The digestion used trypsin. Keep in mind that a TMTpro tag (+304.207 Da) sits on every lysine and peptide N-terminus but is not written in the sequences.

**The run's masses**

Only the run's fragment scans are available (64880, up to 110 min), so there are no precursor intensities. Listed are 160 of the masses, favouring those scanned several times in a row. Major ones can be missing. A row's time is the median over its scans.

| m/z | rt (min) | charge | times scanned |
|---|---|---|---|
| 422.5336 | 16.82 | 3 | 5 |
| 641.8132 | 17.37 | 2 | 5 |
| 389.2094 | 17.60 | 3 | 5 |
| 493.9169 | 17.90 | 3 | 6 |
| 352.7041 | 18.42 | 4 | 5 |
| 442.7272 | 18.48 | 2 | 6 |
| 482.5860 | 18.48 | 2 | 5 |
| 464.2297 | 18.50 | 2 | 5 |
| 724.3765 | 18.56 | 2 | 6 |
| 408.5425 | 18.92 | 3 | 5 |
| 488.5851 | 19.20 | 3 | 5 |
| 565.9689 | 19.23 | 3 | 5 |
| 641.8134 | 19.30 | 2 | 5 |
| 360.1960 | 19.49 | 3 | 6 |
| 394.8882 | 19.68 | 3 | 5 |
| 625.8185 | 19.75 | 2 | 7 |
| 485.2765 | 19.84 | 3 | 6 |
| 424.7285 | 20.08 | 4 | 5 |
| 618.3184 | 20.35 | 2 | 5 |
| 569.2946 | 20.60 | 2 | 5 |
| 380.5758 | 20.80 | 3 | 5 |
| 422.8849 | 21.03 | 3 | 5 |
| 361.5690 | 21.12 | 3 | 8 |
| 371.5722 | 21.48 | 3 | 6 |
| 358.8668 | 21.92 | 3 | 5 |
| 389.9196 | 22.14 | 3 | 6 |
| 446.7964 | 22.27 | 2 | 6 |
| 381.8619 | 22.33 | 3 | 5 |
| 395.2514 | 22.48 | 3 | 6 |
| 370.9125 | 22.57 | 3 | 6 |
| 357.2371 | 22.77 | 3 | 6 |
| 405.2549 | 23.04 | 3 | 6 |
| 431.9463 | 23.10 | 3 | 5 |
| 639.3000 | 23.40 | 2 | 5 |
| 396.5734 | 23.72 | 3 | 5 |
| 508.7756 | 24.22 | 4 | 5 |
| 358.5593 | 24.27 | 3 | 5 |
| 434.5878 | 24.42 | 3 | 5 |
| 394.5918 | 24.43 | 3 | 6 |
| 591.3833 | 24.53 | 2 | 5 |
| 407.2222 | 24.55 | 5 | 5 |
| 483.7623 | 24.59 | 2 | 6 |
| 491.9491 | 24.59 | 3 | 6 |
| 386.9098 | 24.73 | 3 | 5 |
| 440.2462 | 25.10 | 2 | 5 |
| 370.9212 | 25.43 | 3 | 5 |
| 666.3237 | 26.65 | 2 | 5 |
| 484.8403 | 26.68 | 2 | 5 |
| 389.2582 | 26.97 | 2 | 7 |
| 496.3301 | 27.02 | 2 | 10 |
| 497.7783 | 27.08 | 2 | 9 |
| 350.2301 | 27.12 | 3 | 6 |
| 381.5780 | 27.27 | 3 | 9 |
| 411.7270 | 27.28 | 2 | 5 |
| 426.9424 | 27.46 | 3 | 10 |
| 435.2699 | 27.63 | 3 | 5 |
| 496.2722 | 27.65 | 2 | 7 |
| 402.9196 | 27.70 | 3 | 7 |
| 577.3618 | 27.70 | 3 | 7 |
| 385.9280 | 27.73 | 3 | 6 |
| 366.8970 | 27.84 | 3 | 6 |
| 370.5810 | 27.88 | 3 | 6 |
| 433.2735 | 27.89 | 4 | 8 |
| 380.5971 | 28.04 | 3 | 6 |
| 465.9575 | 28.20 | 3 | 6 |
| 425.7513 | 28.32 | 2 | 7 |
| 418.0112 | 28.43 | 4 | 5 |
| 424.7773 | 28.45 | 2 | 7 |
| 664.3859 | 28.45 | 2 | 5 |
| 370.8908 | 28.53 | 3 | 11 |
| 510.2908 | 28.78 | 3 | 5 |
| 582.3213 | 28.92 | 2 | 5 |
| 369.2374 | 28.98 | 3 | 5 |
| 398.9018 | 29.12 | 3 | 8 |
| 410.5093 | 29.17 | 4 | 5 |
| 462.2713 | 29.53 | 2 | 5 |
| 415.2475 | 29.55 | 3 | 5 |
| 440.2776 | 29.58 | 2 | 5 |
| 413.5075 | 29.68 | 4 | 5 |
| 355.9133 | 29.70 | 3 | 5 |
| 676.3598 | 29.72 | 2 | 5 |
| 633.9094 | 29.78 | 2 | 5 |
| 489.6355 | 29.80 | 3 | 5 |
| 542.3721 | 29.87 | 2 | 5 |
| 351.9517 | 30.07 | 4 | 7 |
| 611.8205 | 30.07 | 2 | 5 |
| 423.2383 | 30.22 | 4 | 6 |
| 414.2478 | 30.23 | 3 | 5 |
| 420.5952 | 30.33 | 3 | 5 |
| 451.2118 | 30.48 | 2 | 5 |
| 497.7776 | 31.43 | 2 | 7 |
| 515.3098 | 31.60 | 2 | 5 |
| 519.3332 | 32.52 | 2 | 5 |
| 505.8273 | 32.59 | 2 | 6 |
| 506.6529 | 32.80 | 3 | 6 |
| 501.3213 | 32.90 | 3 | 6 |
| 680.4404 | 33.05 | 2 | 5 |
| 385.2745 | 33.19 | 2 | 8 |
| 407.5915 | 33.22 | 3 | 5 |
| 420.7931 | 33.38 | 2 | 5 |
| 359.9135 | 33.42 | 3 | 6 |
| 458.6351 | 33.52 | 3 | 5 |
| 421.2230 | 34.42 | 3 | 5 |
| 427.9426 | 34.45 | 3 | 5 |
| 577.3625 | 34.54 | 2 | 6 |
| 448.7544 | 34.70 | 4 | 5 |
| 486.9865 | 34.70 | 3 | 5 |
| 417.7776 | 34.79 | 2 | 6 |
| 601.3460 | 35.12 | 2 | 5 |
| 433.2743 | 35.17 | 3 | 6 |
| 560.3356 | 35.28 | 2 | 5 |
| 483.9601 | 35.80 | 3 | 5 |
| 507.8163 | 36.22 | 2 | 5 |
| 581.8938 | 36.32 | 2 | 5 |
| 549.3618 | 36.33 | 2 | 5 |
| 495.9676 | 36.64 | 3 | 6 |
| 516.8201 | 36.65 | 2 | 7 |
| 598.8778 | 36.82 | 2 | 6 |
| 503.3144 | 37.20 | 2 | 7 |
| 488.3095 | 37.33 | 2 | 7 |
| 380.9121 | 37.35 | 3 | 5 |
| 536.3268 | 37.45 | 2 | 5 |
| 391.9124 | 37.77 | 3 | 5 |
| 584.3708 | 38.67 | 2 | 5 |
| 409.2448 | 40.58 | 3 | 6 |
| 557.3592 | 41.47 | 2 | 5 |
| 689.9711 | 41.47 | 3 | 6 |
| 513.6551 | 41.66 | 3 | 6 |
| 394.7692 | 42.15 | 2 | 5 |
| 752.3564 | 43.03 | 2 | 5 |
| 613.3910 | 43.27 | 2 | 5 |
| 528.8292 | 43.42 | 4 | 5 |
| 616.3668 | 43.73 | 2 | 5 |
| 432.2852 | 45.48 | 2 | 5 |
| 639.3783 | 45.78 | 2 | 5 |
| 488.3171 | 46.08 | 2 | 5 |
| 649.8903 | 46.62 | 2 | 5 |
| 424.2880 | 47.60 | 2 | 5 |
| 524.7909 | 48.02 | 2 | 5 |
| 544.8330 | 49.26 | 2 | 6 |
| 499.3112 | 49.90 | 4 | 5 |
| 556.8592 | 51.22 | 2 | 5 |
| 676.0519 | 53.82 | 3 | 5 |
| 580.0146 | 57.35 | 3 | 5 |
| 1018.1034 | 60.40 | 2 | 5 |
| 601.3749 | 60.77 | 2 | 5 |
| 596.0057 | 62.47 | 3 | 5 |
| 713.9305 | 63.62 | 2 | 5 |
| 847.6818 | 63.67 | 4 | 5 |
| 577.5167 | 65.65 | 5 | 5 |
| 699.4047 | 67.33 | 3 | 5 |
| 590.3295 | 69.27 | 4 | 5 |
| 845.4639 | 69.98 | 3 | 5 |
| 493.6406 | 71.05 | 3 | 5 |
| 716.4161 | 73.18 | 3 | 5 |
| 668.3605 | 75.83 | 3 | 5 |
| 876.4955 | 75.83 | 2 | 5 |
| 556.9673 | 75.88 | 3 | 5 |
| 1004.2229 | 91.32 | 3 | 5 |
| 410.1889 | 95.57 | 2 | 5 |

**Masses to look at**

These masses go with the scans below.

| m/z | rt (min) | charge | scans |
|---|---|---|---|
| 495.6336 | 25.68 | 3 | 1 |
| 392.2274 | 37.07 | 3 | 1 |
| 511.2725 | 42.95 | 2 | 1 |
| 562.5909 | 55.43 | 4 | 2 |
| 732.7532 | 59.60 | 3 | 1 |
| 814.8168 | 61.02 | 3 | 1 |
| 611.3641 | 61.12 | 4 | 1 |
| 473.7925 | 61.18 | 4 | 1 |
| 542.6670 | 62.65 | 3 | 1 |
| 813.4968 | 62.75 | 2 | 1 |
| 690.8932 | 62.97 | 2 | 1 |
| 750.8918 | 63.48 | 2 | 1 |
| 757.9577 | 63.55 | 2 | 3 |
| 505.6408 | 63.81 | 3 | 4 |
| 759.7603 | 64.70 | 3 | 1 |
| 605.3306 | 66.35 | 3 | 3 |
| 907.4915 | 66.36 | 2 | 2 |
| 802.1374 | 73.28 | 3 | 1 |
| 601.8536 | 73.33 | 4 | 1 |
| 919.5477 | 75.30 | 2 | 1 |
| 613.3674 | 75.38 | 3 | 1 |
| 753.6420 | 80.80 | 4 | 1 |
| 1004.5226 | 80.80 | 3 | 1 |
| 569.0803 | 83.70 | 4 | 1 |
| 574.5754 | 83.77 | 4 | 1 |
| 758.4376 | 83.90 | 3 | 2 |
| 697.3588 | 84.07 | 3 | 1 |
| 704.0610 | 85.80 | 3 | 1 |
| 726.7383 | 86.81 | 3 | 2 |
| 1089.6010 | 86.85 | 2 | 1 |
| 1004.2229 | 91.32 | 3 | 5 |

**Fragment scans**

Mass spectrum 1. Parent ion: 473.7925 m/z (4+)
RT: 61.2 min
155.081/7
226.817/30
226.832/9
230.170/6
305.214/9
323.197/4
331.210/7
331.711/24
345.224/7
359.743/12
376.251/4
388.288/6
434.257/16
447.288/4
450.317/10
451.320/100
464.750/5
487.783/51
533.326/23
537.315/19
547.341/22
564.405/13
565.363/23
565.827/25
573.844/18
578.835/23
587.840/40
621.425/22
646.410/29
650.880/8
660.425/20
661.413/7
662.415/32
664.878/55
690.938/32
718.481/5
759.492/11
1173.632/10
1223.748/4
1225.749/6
Peptide call: LGDRVEVTPGLK [98%]
Annotation:
155.08,internal PG
305.21,whole tag
359.74,y4^2+
451.32,y1
487.78,b6^2+
537.32,b7^2+
564.41,y2
578.84,b8-18^2+
587.84,b8^2+
621.43,y3
664.88,b10^2+
718.48,y4

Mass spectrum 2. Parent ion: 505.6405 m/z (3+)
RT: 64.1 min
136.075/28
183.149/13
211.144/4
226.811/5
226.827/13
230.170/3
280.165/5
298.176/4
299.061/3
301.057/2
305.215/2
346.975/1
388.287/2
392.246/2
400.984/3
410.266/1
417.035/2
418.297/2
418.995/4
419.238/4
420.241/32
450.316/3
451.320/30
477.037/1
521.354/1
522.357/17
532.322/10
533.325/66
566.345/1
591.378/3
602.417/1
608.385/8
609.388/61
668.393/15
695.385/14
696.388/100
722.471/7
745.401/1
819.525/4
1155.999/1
Peptide call: DIYPISAK [99%]
Annotation:
136.08,imm. Y
183.15,internal PI-28
211.14,internal PI
280.17,internal PIS-18
298.18,internal PIS
305.22,whole tag
392.25,a1
410.27,y5^2+
420.24,b1
451.32,y1
522.36,y2
533.33,b2
591.38,y3-18
609.39,y3
668.39,a3
696.39,b3
722.47,y4
819.53,y5

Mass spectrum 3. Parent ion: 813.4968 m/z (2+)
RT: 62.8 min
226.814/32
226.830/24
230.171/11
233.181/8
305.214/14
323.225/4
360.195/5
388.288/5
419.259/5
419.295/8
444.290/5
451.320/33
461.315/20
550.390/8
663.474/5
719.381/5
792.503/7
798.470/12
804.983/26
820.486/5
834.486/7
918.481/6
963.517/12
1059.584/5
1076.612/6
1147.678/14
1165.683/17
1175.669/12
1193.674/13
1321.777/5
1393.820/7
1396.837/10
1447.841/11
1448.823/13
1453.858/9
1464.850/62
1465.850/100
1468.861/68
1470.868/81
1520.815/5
Peptide call: RPFEELVK [99%]
Annotation:
305.21,whole tag
451.32,y1
461.32,b1
550.39,y2
663.47,y3
792.50,y4
804.98,precursor-17^2+
834.49,b4
963.52,b5
1059.58,b6-17
1076.61,b6
1147.68,y7-18
1165.68,y7
1175.67,b7

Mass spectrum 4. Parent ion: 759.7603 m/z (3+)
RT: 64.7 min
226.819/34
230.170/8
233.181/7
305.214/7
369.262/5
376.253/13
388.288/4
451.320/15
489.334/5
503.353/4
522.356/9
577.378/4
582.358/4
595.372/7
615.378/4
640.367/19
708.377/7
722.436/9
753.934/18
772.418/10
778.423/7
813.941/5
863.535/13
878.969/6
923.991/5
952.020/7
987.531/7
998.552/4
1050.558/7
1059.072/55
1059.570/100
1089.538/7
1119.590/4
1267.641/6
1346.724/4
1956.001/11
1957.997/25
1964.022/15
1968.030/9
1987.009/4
Peptide call: KWSGPDFEAEAK [99%]
Annotation:
305.21,whole tag
369.26,b1^2+
451.32,y1
522.36,y2
640.37,b6^2+
722.44,y4
778.42,b8^2+
813.94,b9^2+
998.55,y6
1267.64,y9

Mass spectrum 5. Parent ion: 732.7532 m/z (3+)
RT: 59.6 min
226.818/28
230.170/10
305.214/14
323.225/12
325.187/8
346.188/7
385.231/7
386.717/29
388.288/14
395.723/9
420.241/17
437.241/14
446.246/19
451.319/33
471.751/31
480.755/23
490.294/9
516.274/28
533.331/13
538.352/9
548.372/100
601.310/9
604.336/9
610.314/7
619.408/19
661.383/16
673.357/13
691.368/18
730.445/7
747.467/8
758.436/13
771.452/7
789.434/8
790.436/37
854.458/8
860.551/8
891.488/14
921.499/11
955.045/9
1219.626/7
Peptide call: NNASVTSATSVIQAPK [99%]
Annotation:
305.21,whole tag
451.32,y1
516.27,b2-17
548.37,y2
604.34,b3
619.41,y3
673.36,b4-18
691.37,b4
730.45,y4-17
747.47,y4
790.44,b5
860.55,y5
891.49,b6
1219.63,b10-18

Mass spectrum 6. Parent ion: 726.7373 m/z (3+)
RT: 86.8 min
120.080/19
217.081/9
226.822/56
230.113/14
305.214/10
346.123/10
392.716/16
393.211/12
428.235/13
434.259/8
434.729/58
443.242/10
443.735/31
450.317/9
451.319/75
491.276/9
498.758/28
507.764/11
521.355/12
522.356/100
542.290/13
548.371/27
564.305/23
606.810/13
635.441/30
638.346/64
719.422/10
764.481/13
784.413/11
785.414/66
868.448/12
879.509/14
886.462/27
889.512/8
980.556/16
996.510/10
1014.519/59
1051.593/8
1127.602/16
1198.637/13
Peptide call: EGFFTQLATDELAK [99%]
Annotation:
120.08,imm. F
217.08,internal TD
230.11,internal TQ
305.21,whole tag
346.12,internal TDE
434.26,b1
451.32,y1
491.28,b2
522.36,y2
635.44,y3
638.35,b3
764.48,y4
785.41,b4
868.45,b5-18
879.51,y5
886.46,b5
980.56,y6
996.51,b6-18
1014.52,b6
1051.59,y7
1127.60,b7
1198.64,b8

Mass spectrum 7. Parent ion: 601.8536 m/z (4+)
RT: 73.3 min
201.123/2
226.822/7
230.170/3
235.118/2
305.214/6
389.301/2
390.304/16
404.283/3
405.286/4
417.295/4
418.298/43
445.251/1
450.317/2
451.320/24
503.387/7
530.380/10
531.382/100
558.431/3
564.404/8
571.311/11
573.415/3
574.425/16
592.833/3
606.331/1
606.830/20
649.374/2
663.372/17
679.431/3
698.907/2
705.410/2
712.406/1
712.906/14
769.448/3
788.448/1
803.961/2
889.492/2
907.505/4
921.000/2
Peptide call: SIAETTPHALVLSTDLK [99%]
Annotation:
305.21,whole tag
451.32,y1
564.40,y2
571.31,b8^2+
606.83,b9^2+
663.37,b10^2+
679.43,y3
705.41,b4
712.91,b11^2+
769.45,b12^2+
788.45,b5-18
803.96,b13-18^2+
889.49,b6-18
907.51,b6
921.00,b15^2+

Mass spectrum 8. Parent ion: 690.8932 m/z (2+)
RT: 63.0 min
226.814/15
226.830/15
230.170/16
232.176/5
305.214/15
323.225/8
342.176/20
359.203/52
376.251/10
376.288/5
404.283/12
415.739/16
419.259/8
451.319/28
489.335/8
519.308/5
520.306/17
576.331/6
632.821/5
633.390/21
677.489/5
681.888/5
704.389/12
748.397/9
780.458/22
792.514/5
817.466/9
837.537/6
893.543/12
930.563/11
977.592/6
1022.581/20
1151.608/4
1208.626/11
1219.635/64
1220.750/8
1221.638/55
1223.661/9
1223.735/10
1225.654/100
Peptide call: NTIFLEPSR [99%]
Annotation:
305.21,whole tag
342.18,y3-17
359.20,y3
419.26,b1
520.31,b2
633.39,b3
681.89,precursor-18^2+
748.40,y6
780.46,b4
893.54,b5
1022.58,b6

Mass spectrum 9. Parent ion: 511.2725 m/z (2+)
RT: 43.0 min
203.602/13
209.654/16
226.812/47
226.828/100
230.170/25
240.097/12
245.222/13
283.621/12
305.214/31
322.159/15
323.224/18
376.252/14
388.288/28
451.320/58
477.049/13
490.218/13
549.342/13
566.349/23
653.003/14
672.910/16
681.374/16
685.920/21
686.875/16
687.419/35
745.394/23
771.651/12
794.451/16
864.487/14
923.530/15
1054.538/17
Peptide call: no reliable match

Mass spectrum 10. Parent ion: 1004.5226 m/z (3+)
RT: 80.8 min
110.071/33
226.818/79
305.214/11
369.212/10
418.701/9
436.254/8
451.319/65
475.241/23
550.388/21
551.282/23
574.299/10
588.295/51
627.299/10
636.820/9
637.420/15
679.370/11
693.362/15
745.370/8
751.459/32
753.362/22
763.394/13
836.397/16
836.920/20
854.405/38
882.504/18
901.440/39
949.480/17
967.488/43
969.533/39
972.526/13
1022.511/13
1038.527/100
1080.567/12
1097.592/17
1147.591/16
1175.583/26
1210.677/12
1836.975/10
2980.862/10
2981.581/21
Peptide call: MDMATLAHPISAEELQSMNSVK [99%]
Annotation:
110.07,imm. H
305.21,whole tag
369.21,internal PISA
436.25,b1
451.32,y1
550.39,y2
551.28,b2
588.30,b8^2+
627.30,internal PISAEE
636.82,b9^2+
637.42,y3
693.36,b10^2+
751.46,y4
753.36,b4
763.39,b12-18^2+
836.40,b5-18
836.92,b13^2+
854.41,b5
882.50,y5
901.44,b14^2+
949.48,b6-18
967.49,b6
969.53,y6
1038.53,b7
1080.57,y7-17
1097.59,y7
1147.59,a8
1175.58,b8
1210.68,y8
1836.98,y14

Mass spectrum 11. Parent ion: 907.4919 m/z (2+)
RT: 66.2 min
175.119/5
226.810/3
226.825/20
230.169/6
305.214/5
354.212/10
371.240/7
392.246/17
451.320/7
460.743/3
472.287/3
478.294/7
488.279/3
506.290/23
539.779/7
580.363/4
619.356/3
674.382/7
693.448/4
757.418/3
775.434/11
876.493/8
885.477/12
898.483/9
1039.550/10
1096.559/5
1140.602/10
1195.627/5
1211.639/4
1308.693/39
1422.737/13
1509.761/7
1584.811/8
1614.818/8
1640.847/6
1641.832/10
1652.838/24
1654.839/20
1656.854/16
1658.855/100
Peptide call: SNPATYTGVFTPVR [99%]
Annotation:
175.12,y1
305.21,whole tag
354.21,y3-17
371.24,y3
392.25,b1
472.29,y4
478.29,a2
488.28,b2-18
506.29,b2
619.36,y5
674.38,b4
757.42,b5-18
775.43,b5
876.49,y8
898.48,precursor-18^2+
1096.56,b8
1140.60,y10
1195.63,b9
1211.64,y11
1308.69,y12
1422.74,y13

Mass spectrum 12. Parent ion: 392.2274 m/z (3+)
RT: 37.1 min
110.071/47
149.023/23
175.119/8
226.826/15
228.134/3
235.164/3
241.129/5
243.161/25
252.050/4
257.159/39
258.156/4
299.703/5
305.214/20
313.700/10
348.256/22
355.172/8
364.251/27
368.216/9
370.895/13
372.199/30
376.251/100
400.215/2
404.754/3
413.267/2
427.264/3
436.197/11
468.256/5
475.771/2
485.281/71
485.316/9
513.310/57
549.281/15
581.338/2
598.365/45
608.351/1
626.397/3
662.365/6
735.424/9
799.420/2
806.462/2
Peptide call: AHLLNM(+15.99)R [99%]
Annotation:
110.07,imm. H
175.12,y1
228.13,internal LN
257.16,b2^2+
258.16,y2-64
305.21,whole tag
313.70,b3^2+
348.26,a1
368.22,y6-64^2+
370.90,precursor-64^3+
372.20,y3-64
376.25,b1
400.22,y6^2+
427.26,b5^2+
436.20,y3
485.28,y4-64
485.32,a2
513.31,b2
549.28,y4
598.37,y5-64
626.40,b3
662.37,y5
735.42,y6-64
799.42,y6

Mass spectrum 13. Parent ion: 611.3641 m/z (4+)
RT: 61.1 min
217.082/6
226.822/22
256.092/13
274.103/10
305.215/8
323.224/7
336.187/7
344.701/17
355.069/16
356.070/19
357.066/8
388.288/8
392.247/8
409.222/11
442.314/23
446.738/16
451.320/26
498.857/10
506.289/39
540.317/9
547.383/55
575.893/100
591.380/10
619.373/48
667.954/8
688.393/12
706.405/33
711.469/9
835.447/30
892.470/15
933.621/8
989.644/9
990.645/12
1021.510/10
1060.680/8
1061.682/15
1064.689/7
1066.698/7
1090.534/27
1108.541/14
Peptide call: SNISEGESIAGPLKK [99%]
Annotation:
217.08,internal SE
256.09,internal SEG-18
274.10,internal SEG
305.22,whole tag
392.25,b1
442.31,y2^2+
451.32,y1
498.86,y3^2+
506.29,b2
547.38,y4^2+
575.89,y5^2+
591.38,a3
619.37,b3
667.95,y7^2+
688.39,b4-18
706.41,b4
711.47,y8^2+
835.45,b5
892.47,b6
1021.51,b7
1090.53,b8-18
1108.54,b8

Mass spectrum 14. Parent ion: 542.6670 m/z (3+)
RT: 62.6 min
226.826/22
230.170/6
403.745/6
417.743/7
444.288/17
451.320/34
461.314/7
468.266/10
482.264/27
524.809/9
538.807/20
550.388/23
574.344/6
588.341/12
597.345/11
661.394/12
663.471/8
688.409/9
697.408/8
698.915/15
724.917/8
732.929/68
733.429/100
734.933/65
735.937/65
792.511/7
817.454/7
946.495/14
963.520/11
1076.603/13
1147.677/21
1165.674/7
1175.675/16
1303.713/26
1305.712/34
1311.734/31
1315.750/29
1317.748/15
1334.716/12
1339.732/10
Same neutral mass as scan 3, at another charge and at about the same time. Shared peaks include that scan's b5, b6, b7, y1, y2, y3, y4 and y7.
Peptide call: RPFEELVK [99%]
Annotation:
417.74,b4^2+
451.32,y1
461.31,b1
482.26,b5^2+
538.81,b6^2+
550.39,y2
588.34,b7^2+
663.47,y3
688.41,b3-17
792.51,y4
817.45,b4-17
946.50,b5-17
963.52,b5
1076.60,b6
1147.68,y7-18
1165.67,y7
1175.68,b7

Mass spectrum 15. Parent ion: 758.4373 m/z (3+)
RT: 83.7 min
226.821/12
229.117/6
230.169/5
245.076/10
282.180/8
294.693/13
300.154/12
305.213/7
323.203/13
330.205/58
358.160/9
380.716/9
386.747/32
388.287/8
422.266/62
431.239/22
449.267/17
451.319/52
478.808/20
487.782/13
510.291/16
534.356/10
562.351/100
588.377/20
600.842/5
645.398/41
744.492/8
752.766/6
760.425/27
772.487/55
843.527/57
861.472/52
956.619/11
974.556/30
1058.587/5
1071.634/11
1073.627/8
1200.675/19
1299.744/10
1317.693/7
Peptide call: GSLPIALDEVITDGHK [99%]
Annotation:
229.12,internal LD
245.08,internal DE
282.18,internal PIA
294.69,y2^2+
300.15,internal ALD
305.21,whole tag
323.20,y3^2+
358.16,internal LDE
380.72,y4^2+
431.24,y5^2+
449.27,b2
451.32,y1
487.78,y6^2+
510.29,internal PIALD
534.36,a3
562.35,b3
588.38,y2
645.40,y3
744.49,a5
752.77,precursor-17^3+
760.43,y4
772.49,b5
843.53,b6
861.47,y5
974.56,y6
1071.63,b8
1073.63,y7
1200.68,b9
1299.74,b10
1317.69,y9

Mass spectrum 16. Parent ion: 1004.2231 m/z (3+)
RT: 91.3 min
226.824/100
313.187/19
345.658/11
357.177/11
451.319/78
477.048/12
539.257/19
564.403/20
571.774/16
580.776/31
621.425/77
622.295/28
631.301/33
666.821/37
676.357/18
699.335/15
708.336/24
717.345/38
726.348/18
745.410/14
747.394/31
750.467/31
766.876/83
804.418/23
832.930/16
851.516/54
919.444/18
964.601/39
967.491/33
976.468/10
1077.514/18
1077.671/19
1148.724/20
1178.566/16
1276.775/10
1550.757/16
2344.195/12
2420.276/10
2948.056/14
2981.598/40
Peptide call: ANDAAGDGTTTATVLAQAIITEGLK [99%]
Annotation:
313.19,internal LAQ
451.32,y1
564.40,y2
621.43,y3
676.36,b4
747.39,b5
750.47,y4
804.42,b6
851.52,y5
919.44,b7
964.60,y6
976.47,b8
1077.51,b9
1148.72,y8
1178.57,b10
1276.78,y9
1550.76,b14

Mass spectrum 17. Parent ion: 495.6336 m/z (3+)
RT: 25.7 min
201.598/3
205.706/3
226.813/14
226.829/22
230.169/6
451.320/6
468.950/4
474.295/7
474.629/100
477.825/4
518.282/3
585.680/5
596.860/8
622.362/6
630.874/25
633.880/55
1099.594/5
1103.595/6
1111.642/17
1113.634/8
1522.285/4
Peptide call: no confident match

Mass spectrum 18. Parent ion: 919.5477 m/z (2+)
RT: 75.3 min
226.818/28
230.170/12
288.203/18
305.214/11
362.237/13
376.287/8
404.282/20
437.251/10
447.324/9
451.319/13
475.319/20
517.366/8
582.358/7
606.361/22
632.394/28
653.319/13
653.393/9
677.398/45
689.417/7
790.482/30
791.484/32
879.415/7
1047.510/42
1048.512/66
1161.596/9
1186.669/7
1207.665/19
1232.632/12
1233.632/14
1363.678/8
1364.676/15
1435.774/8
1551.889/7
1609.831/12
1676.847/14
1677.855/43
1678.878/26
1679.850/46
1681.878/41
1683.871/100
Peptide call: ILKDLDEDIR [60%]
Annotation:
288.20,y2
305.21,whole tag

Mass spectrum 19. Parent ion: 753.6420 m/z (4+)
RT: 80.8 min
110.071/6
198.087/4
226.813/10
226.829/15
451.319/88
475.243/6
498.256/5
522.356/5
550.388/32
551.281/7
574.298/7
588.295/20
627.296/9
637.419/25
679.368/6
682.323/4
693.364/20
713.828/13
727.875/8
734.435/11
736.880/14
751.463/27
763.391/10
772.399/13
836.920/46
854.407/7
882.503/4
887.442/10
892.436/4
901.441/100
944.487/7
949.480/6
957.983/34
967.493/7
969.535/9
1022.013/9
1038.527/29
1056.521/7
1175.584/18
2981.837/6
The same neutral mass as scan 10, at another charge and at about the same time. Shared peaks include that scan's b13^2+, b14^2+, y1, y2, y3, y4, y5 and y6.
Peptide call: MDMATLAHPISAEELQSMNSVK [99%]
Annotation:
110.07,imm. H
451.32,y1
498.26,internal PISAE
550.39,y2
551.28,b2
588.30,b8^2+
627.30,internal PISAEE
637.42,y3
682.32,b3
693.36,b10^2+
727.88,b11-18^2+
734.44,y4-17
736.88,b11^2+
751.46,y4
763.39,b12-18^2+
772.40,b12^2+
836.92,b13^2+
854.41,b5
882.50,y5
892.44,b14-18^2+
901.44,b14^2+
949.48,b6-18
957.98,b15^2+
967.49,b6
969.54,y6
1022.01,b16^2+
1038.53,b7
1056.52,b17-18^2+
1175.58,b8

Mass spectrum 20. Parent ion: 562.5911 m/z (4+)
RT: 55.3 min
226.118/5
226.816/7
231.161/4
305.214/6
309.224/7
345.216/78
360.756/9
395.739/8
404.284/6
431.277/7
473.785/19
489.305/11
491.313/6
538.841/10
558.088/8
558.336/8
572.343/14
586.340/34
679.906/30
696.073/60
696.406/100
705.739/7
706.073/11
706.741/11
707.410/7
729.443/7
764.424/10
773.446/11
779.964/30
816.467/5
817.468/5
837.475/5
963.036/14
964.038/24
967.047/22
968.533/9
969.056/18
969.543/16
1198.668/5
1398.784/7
Peptide call: RIDTVGPQVGAELKR [99%]
Annotation:
226.12,internal PQ
231.16,b1^2+
305.21,whole tag
345.22,b3^2+
360.76,y3^2+
395.74,b4^2+
473.79,b6^2+
489.31,y6^2+
538.84,y7^2+
558.09,precursor-18^4+
558.34,precursor-17^4+
586.34,b8^2+
679.91,y10^2+
729.44,y11^2+
764.42,b12^2+
773.45,b4-17
779.96,y12^2+
837.48,y13^2+

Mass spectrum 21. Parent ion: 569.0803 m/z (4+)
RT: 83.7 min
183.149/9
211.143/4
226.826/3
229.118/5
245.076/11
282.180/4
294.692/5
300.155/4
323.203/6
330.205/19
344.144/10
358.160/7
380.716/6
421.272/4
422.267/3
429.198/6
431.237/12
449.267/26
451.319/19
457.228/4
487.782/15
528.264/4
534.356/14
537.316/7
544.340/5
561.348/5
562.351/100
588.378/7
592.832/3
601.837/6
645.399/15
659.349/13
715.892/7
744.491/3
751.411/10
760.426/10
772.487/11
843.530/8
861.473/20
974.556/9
The same neutral mass as scan 15, in a different charge state and at about the same time. Recurring here: scan 15's y3, y3^2+, y4, y4^2+, y5, y5^2+, y6 and y6^2+.
Peptide call: GSLPIALDEVITDGHK [99%]
Annotation:
183.15,internal LP-28
211.14,internal LP
229.12,internal LD
245.08,internal DE
282.18,internal PIA
294.69,y2^2+
300.16,internal ALD
323.20,y3^2+
344.14,internal DEV
358.16,internal LDE
380.72,y4^2+
421.27,a2
429.20,internal ALDE
431.24,y5^2+
449.27,b2
451.32,y1
457.23,internal LDEV
487.78,y6^2+
534.36,a3
537.32,y7^2+
544.34,b3-18
562.35,b3
588.38,y2
592.83,y8-18^2+
601.84,y8^2+
645.40,y3
659.35,y9^2+
715.89,y10^2+
744.49,a5
751.41,y11^2+
760.43,y4
772.49,b5
843.53,b6
861.47,y5
974.56,y6

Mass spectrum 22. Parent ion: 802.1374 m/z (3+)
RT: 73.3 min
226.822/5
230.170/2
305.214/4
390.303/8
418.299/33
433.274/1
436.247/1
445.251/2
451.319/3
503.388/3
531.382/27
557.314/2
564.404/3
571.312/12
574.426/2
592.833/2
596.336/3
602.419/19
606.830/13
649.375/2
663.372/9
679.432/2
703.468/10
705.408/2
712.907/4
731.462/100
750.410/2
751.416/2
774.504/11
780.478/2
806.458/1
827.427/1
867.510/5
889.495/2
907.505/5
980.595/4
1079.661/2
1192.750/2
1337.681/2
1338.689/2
Same neutral mass as scan 7, at another charge and at about the same time. Recurring here: that scan's b6, b8^2+, b9^2+, b10^2+, b11^2+, y1, y2 and y3.
Peptide call: SIAETTPHALVLSTDLK [98%]
Annotation:
305.21,whole tag
451.32,y1
564.40,y2
571.31,b8^2+
606.83,b9^2+
663.37,b10^2+
679.43,y3
705.41,b4
712.91,b11^2+
780.48,y4
806.46,b5
867.51,y5
889.50,b6-18
907.51,b6
980.60,y6
1079.66,y7
1192.75,y8

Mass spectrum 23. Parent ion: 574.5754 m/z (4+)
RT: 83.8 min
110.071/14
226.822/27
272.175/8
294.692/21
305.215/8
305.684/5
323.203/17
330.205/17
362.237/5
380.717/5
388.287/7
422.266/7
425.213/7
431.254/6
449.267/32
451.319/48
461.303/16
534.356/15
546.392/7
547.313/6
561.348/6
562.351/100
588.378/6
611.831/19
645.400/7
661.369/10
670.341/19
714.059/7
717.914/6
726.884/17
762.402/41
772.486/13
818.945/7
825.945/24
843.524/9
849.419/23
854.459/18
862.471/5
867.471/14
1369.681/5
Relative to scan 21, this peptide measures about 21.98 Da heavier. The peaks in common include that scan's b5, b6, y1, y2, y2^2+, y3, y3^2+ and y4^2+. Moved by the same mass, divided by the ion's charge: that scan's y9^2+ to 670.34, y10^2+ to 726.88, y11^2+ to 762.40.
Peptide call: GSLPIALDEVITDGHK and a sodium ion in place of a proton (+21.982 Da), position not fixed by the fragments [90%]
Annotation:
110.07,imm. H
294.69,y2^2+
305.22,whole tag
323.20,y3^2+
362.24,b1
380.72,y4^2+
431.25,b2-18
449.27,b2
451.32,y1
534.36,a3
562.35,b3
588.38,y2
645.40,y3
670.34,y9^2+
726.88,y10^2+
762.40,y11^2+
772.49,b5
818.95,y12^2+
843.52,b6
867.47,y13^2+

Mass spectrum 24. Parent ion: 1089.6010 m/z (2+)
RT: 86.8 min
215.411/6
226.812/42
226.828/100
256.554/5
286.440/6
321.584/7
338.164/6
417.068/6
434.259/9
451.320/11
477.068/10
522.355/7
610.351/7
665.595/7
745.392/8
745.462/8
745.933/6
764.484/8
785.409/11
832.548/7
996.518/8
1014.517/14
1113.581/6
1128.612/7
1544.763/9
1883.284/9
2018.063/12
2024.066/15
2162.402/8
The same neutral mass as scan 6, at another charge and at about the same time. Recurring here: that scan's b1, b4, b6, y1, y2 and y4.
Peptide call: EGFFTQLATDELAK [90%]
Annotation:
434.26,b1
451.32,y1
522.36,y2
610.35,a3
764.48,y4
785.41,b4
996.52,b6-18
1014.52,b6

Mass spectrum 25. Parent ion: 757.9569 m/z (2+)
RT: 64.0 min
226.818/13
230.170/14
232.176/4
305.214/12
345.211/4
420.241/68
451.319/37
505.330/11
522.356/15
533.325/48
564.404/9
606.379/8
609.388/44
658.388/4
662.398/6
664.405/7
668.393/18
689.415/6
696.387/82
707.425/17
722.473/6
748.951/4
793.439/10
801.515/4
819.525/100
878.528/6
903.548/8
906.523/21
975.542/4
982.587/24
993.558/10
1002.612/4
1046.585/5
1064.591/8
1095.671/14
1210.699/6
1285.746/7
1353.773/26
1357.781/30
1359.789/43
Same neutral mass as scan 2, in a different charge state and at about the same time. Recurring here: scan 2's b1, b2, b3, y1, y2, y3, y4 and y5.
Peptide call: DIYPISAK [99%]
Annotation:
305.21,whole tag
420.24,b1
451.32,y1
505.33,a2
522.36,y2
533.33,b2
609.39,y3
668.39,a3
696.39,b3
722.47,y4
748.95,precursor-18^2+
793.44,b4
801.52,y5-18
819.53,y5
878.53,a5
906.52,b5
975.54,b6-18
982.59,y6
993.56,b6
1046.59,b7-18
1064.59,b7
1095.67,y7

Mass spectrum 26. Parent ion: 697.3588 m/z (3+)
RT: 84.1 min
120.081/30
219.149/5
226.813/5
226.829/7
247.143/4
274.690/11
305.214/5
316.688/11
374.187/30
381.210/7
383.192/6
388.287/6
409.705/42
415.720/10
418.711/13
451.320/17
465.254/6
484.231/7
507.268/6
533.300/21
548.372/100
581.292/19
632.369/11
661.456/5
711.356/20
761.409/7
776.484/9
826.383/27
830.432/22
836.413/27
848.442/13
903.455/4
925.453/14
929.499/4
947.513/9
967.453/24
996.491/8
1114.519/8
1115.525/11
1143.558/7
Peptide call: NNVESVFAVN(+0.98)GFGFAGR [99%]
Annotation:
120.08,imm. F
305.21,whole tag
507.27,y5
533.30,b2
632.37,b3
711.36,y7
761.41,b4
826.38,y8
830.43,b5-18
836.41,y16^2+
848.44,b5
925.45,y9
929.50,b6-18
947.51,b6
996.49,y10
1143.56,y11

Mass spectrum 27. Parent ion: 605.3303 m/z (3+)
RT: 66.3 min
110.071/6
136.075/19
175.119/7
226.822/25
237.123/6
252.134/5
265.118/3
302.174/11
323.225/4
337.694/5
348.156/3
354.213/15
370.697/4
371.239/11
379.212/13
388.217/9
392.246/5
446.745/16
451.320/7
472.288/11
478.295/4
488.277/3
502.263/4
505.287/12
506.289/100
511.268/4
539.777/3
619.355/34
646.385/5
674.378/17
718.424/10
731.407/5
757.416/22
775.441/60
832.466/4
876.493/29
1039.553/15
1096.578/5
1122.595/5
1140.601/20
The same neutral mass as scan 11, in a different charge state and at about the same time. The peaks in common include scan 11's b2, b4, y1, y3, y4, y5, y8 and y10.
Peptide call: SNPATYTGVFTPVR [99%]
Annotation:
136.08,imm. Y
175.12,y1
237.12,internal TY-28
265.12,internal TY
354.21,y3-17
371.24,y3
392.25,b1
472.29,y4
478.30,a2
488.28,b2-18
506.29,b2
619.36,y5
646.39,a4
674.38,b4
718.42,y6
757.42,b5-18
876.49,y8
1122.60,y10-18
1140.60,y10

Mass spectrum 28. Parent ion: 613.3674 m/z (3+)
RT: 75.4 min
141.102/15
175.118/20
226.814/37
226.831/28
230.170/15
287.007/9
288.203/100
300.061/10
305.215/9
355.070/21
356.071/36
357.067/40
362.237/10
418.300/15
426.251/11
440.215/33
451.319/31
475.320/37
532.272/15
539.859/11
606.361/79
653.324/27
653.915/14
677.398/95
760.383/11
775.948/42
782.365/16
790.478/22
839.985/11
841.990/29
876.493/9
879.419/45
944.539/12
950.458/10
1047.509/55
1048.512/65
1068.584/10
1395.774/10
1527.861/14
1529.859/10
Peptide call: ILKDLDEDIR [98%]
Annotation:
175.12,y1
288.20,y2
305.22,whole tag
418.30,b1
532.27,y4
539.86,b4^2+
653.92,b6^2+
760.38,y6
775.95,b8^2+
Looks chimeric with: GLMAIPAPESEYVR (3+, m/z 613.00): b2 475.32, b3 606.36, y5 653.32, b4 677.40, y6 782.37, b5 790.48, y7 879.42, y8 950.46, y9 1047.51

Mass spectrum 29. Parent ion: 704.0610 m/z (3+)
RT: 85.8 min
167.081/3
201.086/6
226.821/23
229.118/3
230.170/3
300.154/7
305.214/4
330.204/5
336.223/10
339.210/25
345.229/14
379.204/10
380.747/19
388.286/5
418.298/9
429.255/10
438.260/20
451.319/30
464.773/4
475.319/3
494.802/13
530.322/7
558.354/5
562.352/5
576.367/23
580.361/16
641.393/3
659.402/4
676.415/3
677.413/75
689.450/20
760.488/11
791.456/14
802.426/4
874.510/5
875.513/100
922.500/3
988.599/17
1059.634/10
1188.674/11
Peptide call: LGTLADLAEMNPEK [99%]
Annotation:
201.09,internal AE
229.12,internal DL
300.15,internal LAD
305.21,whole tag
330.20,y3-18^2+
339.21,y3^2+
418.30,b1
451.32,y1
475.32,b2
558.35,b3-18
562.35,y2-18
576.37,b3
580.36,y2
659.40,y3-18
677.41,y3
689.45,b4
760.49,b5
791.46,y4
875.51,b6
922.50,y5
988.60,b7
1059.63,b8
1188.67,b9

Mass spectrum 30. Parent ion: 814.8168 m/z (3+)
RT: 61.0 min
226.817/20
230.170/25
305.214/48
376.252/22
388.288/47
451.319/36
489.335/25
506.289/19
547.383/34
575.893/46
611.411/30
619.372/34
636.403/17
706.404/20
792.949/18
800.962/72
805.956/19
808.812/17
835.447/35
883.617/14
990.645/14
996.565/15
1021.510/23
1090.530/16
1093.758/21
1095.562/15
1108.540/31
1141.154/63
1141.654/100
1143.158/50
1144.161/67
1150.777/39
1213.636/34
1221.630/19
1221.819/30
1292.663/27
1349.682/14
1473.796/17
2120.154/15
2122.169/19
The same neutral mass as scan 13, in a different charge state and at about the same time. Recurring here: that scan's b3, b4, b5, b7, b8, y1, y4^2+ and y5^2+.
Peptide call: SNISEGESIAGPLKK [99%]
Annotation:
305.21,whole tag
451.32,y1
506.29,b2
547.38,y4^2+
575.89,y5^2+
611.41,y6^2+
619.37,b3
706.40,b4
808.81,precursor-18^3+
835.45,b5
883.62,y2
996.57,b14^2+
1021.51,b7
1090.53,b8-18
1093.76,y4
1108.54,b8
1150.78,y5
1221.63,b9
1221.82,y6
1292.66,b10
1349.68,b11

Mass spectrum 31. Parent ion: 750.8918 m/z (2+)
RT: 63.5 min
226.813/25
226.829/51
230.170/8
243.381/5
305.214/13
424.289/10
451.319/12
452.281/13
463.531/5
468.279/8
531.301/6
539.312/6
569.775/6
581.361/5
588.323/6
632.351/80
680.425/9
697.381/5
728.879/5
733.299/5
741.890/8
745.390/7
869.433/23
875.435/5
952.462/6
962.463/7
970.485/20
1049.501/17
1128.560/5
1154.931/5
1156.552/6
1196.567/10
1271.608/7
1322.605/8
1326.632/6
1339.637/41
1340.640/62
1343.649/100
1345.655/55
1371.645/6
Peptide call: FSSAGDTWAVR [99%]
Annotation:
305.21,whole tag
424.29,a1
452.28,b1
531.30,y4
539.31,b2
632.35,y5
697.38,b4
741.89,precursor-18^2+
869.43,b6
875.44,y8
952.46,b7-18
962.46,y9
970.49,b7
1049.50,y10
1128.56,a8
1156.55,b8

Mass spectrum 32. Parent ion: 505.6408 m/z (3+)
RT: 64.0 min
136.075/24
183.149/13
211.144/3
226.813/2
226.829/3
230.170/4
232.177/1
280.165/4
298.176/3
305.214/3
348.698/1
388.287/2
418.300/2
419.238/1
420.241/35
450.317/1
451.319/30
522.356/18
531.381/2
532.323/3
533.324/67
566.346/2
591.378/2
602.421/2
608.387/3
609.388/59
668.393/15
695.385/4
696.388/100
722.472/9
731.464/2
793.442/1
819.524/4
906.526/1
Same precursor as scan 2 and at about the same time. Shared peaks include that scan's b1, b2, b3, y1, y2, y3, y4 and y5.
Peptide call: DIYPISAK [99%]
Annotation:
136.08,imm. Y
183.15,internal PI-28
211.14,internal PI
280.17,internal PIS-18
298.18,internal PIS
305.21,whole tag
420.24,b1
451.32,y1
522.36,y2
533.32,b2
591.38,y3-18
609.39,y3
668.39,a3
696.39,b3
722.47,y4
793.44,b4
819.52,y5
906.53,b5

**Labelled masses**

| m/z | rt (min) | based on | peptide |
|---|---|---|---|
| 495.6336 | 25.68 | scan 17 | unlabelled |
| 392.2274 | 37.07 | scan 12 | AHLLNM(+15.99)R |
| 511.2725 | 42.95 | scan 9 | unlabelled |
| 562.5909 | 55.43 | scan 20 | RIDTVGPQVGAELKR |
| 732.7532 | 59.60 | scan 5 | NNASVTSATSVIQAPK |
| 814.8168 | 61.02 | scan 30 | SNISEGESIAGPLKK |
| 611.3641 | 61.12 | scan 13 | SNISEGESIAGPLKK |
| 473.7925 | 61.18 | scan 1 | LGDRVEVTPGLK |
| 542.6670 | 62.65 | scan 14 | RPFEELVK |
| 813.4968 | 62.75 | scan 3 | RPFEELVK |
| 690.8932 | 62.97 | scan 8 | NTIFLEPSR |
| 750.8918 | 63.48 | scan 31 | FSSAGDTWAVR |
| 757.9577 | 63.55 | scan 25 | DIYPISAK |
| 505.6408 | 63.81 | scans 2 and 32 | DIYPISAK |
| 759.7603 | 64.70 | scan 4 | KWSGPDFEAEAK |
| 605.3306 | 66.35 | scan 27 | SNPATYTGVFTPVR |
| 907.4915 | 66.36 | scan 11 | SNPATYTGVFTPVR |
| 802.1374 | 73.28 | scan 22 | SIAETTPHALVLSTDLK |
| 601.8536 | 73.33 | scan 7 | SIAETTPHALVLSTDLK |
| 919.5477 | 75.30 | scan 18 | ILKDLDEDIR (uncertain) |
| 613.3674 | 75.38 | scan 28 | ILKDLDEDIR |
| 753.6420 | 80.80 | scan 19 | MDMATLAHPISAEELQSMNSVK |
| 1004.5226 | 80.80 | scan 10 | MDMATLAHPISAEELQSMNSVK |
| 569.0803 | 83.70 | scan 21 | GSLPIALDEVITDGHK |
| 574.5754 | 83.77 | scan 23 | GSLPIALDEVITDGHK with a sodium ion in place of a proton (+21.982 Da) (unlocalised) |
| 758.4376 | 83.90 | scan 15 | GSLPIALDEVITDGHK |
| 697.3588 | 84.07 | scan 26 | NNVESVFAVN(+0.98)GFGFAGR |
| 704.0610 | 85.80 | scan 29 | LGTLADLAEMNPEK |
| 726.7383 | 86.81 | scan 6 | EGFFTQLATDELAK |
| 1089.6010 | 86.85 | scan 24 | EGFFTQLATDELAK |
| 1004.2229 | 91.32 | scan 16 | ANDAAGDGTTTATVLAQAIITEGLK |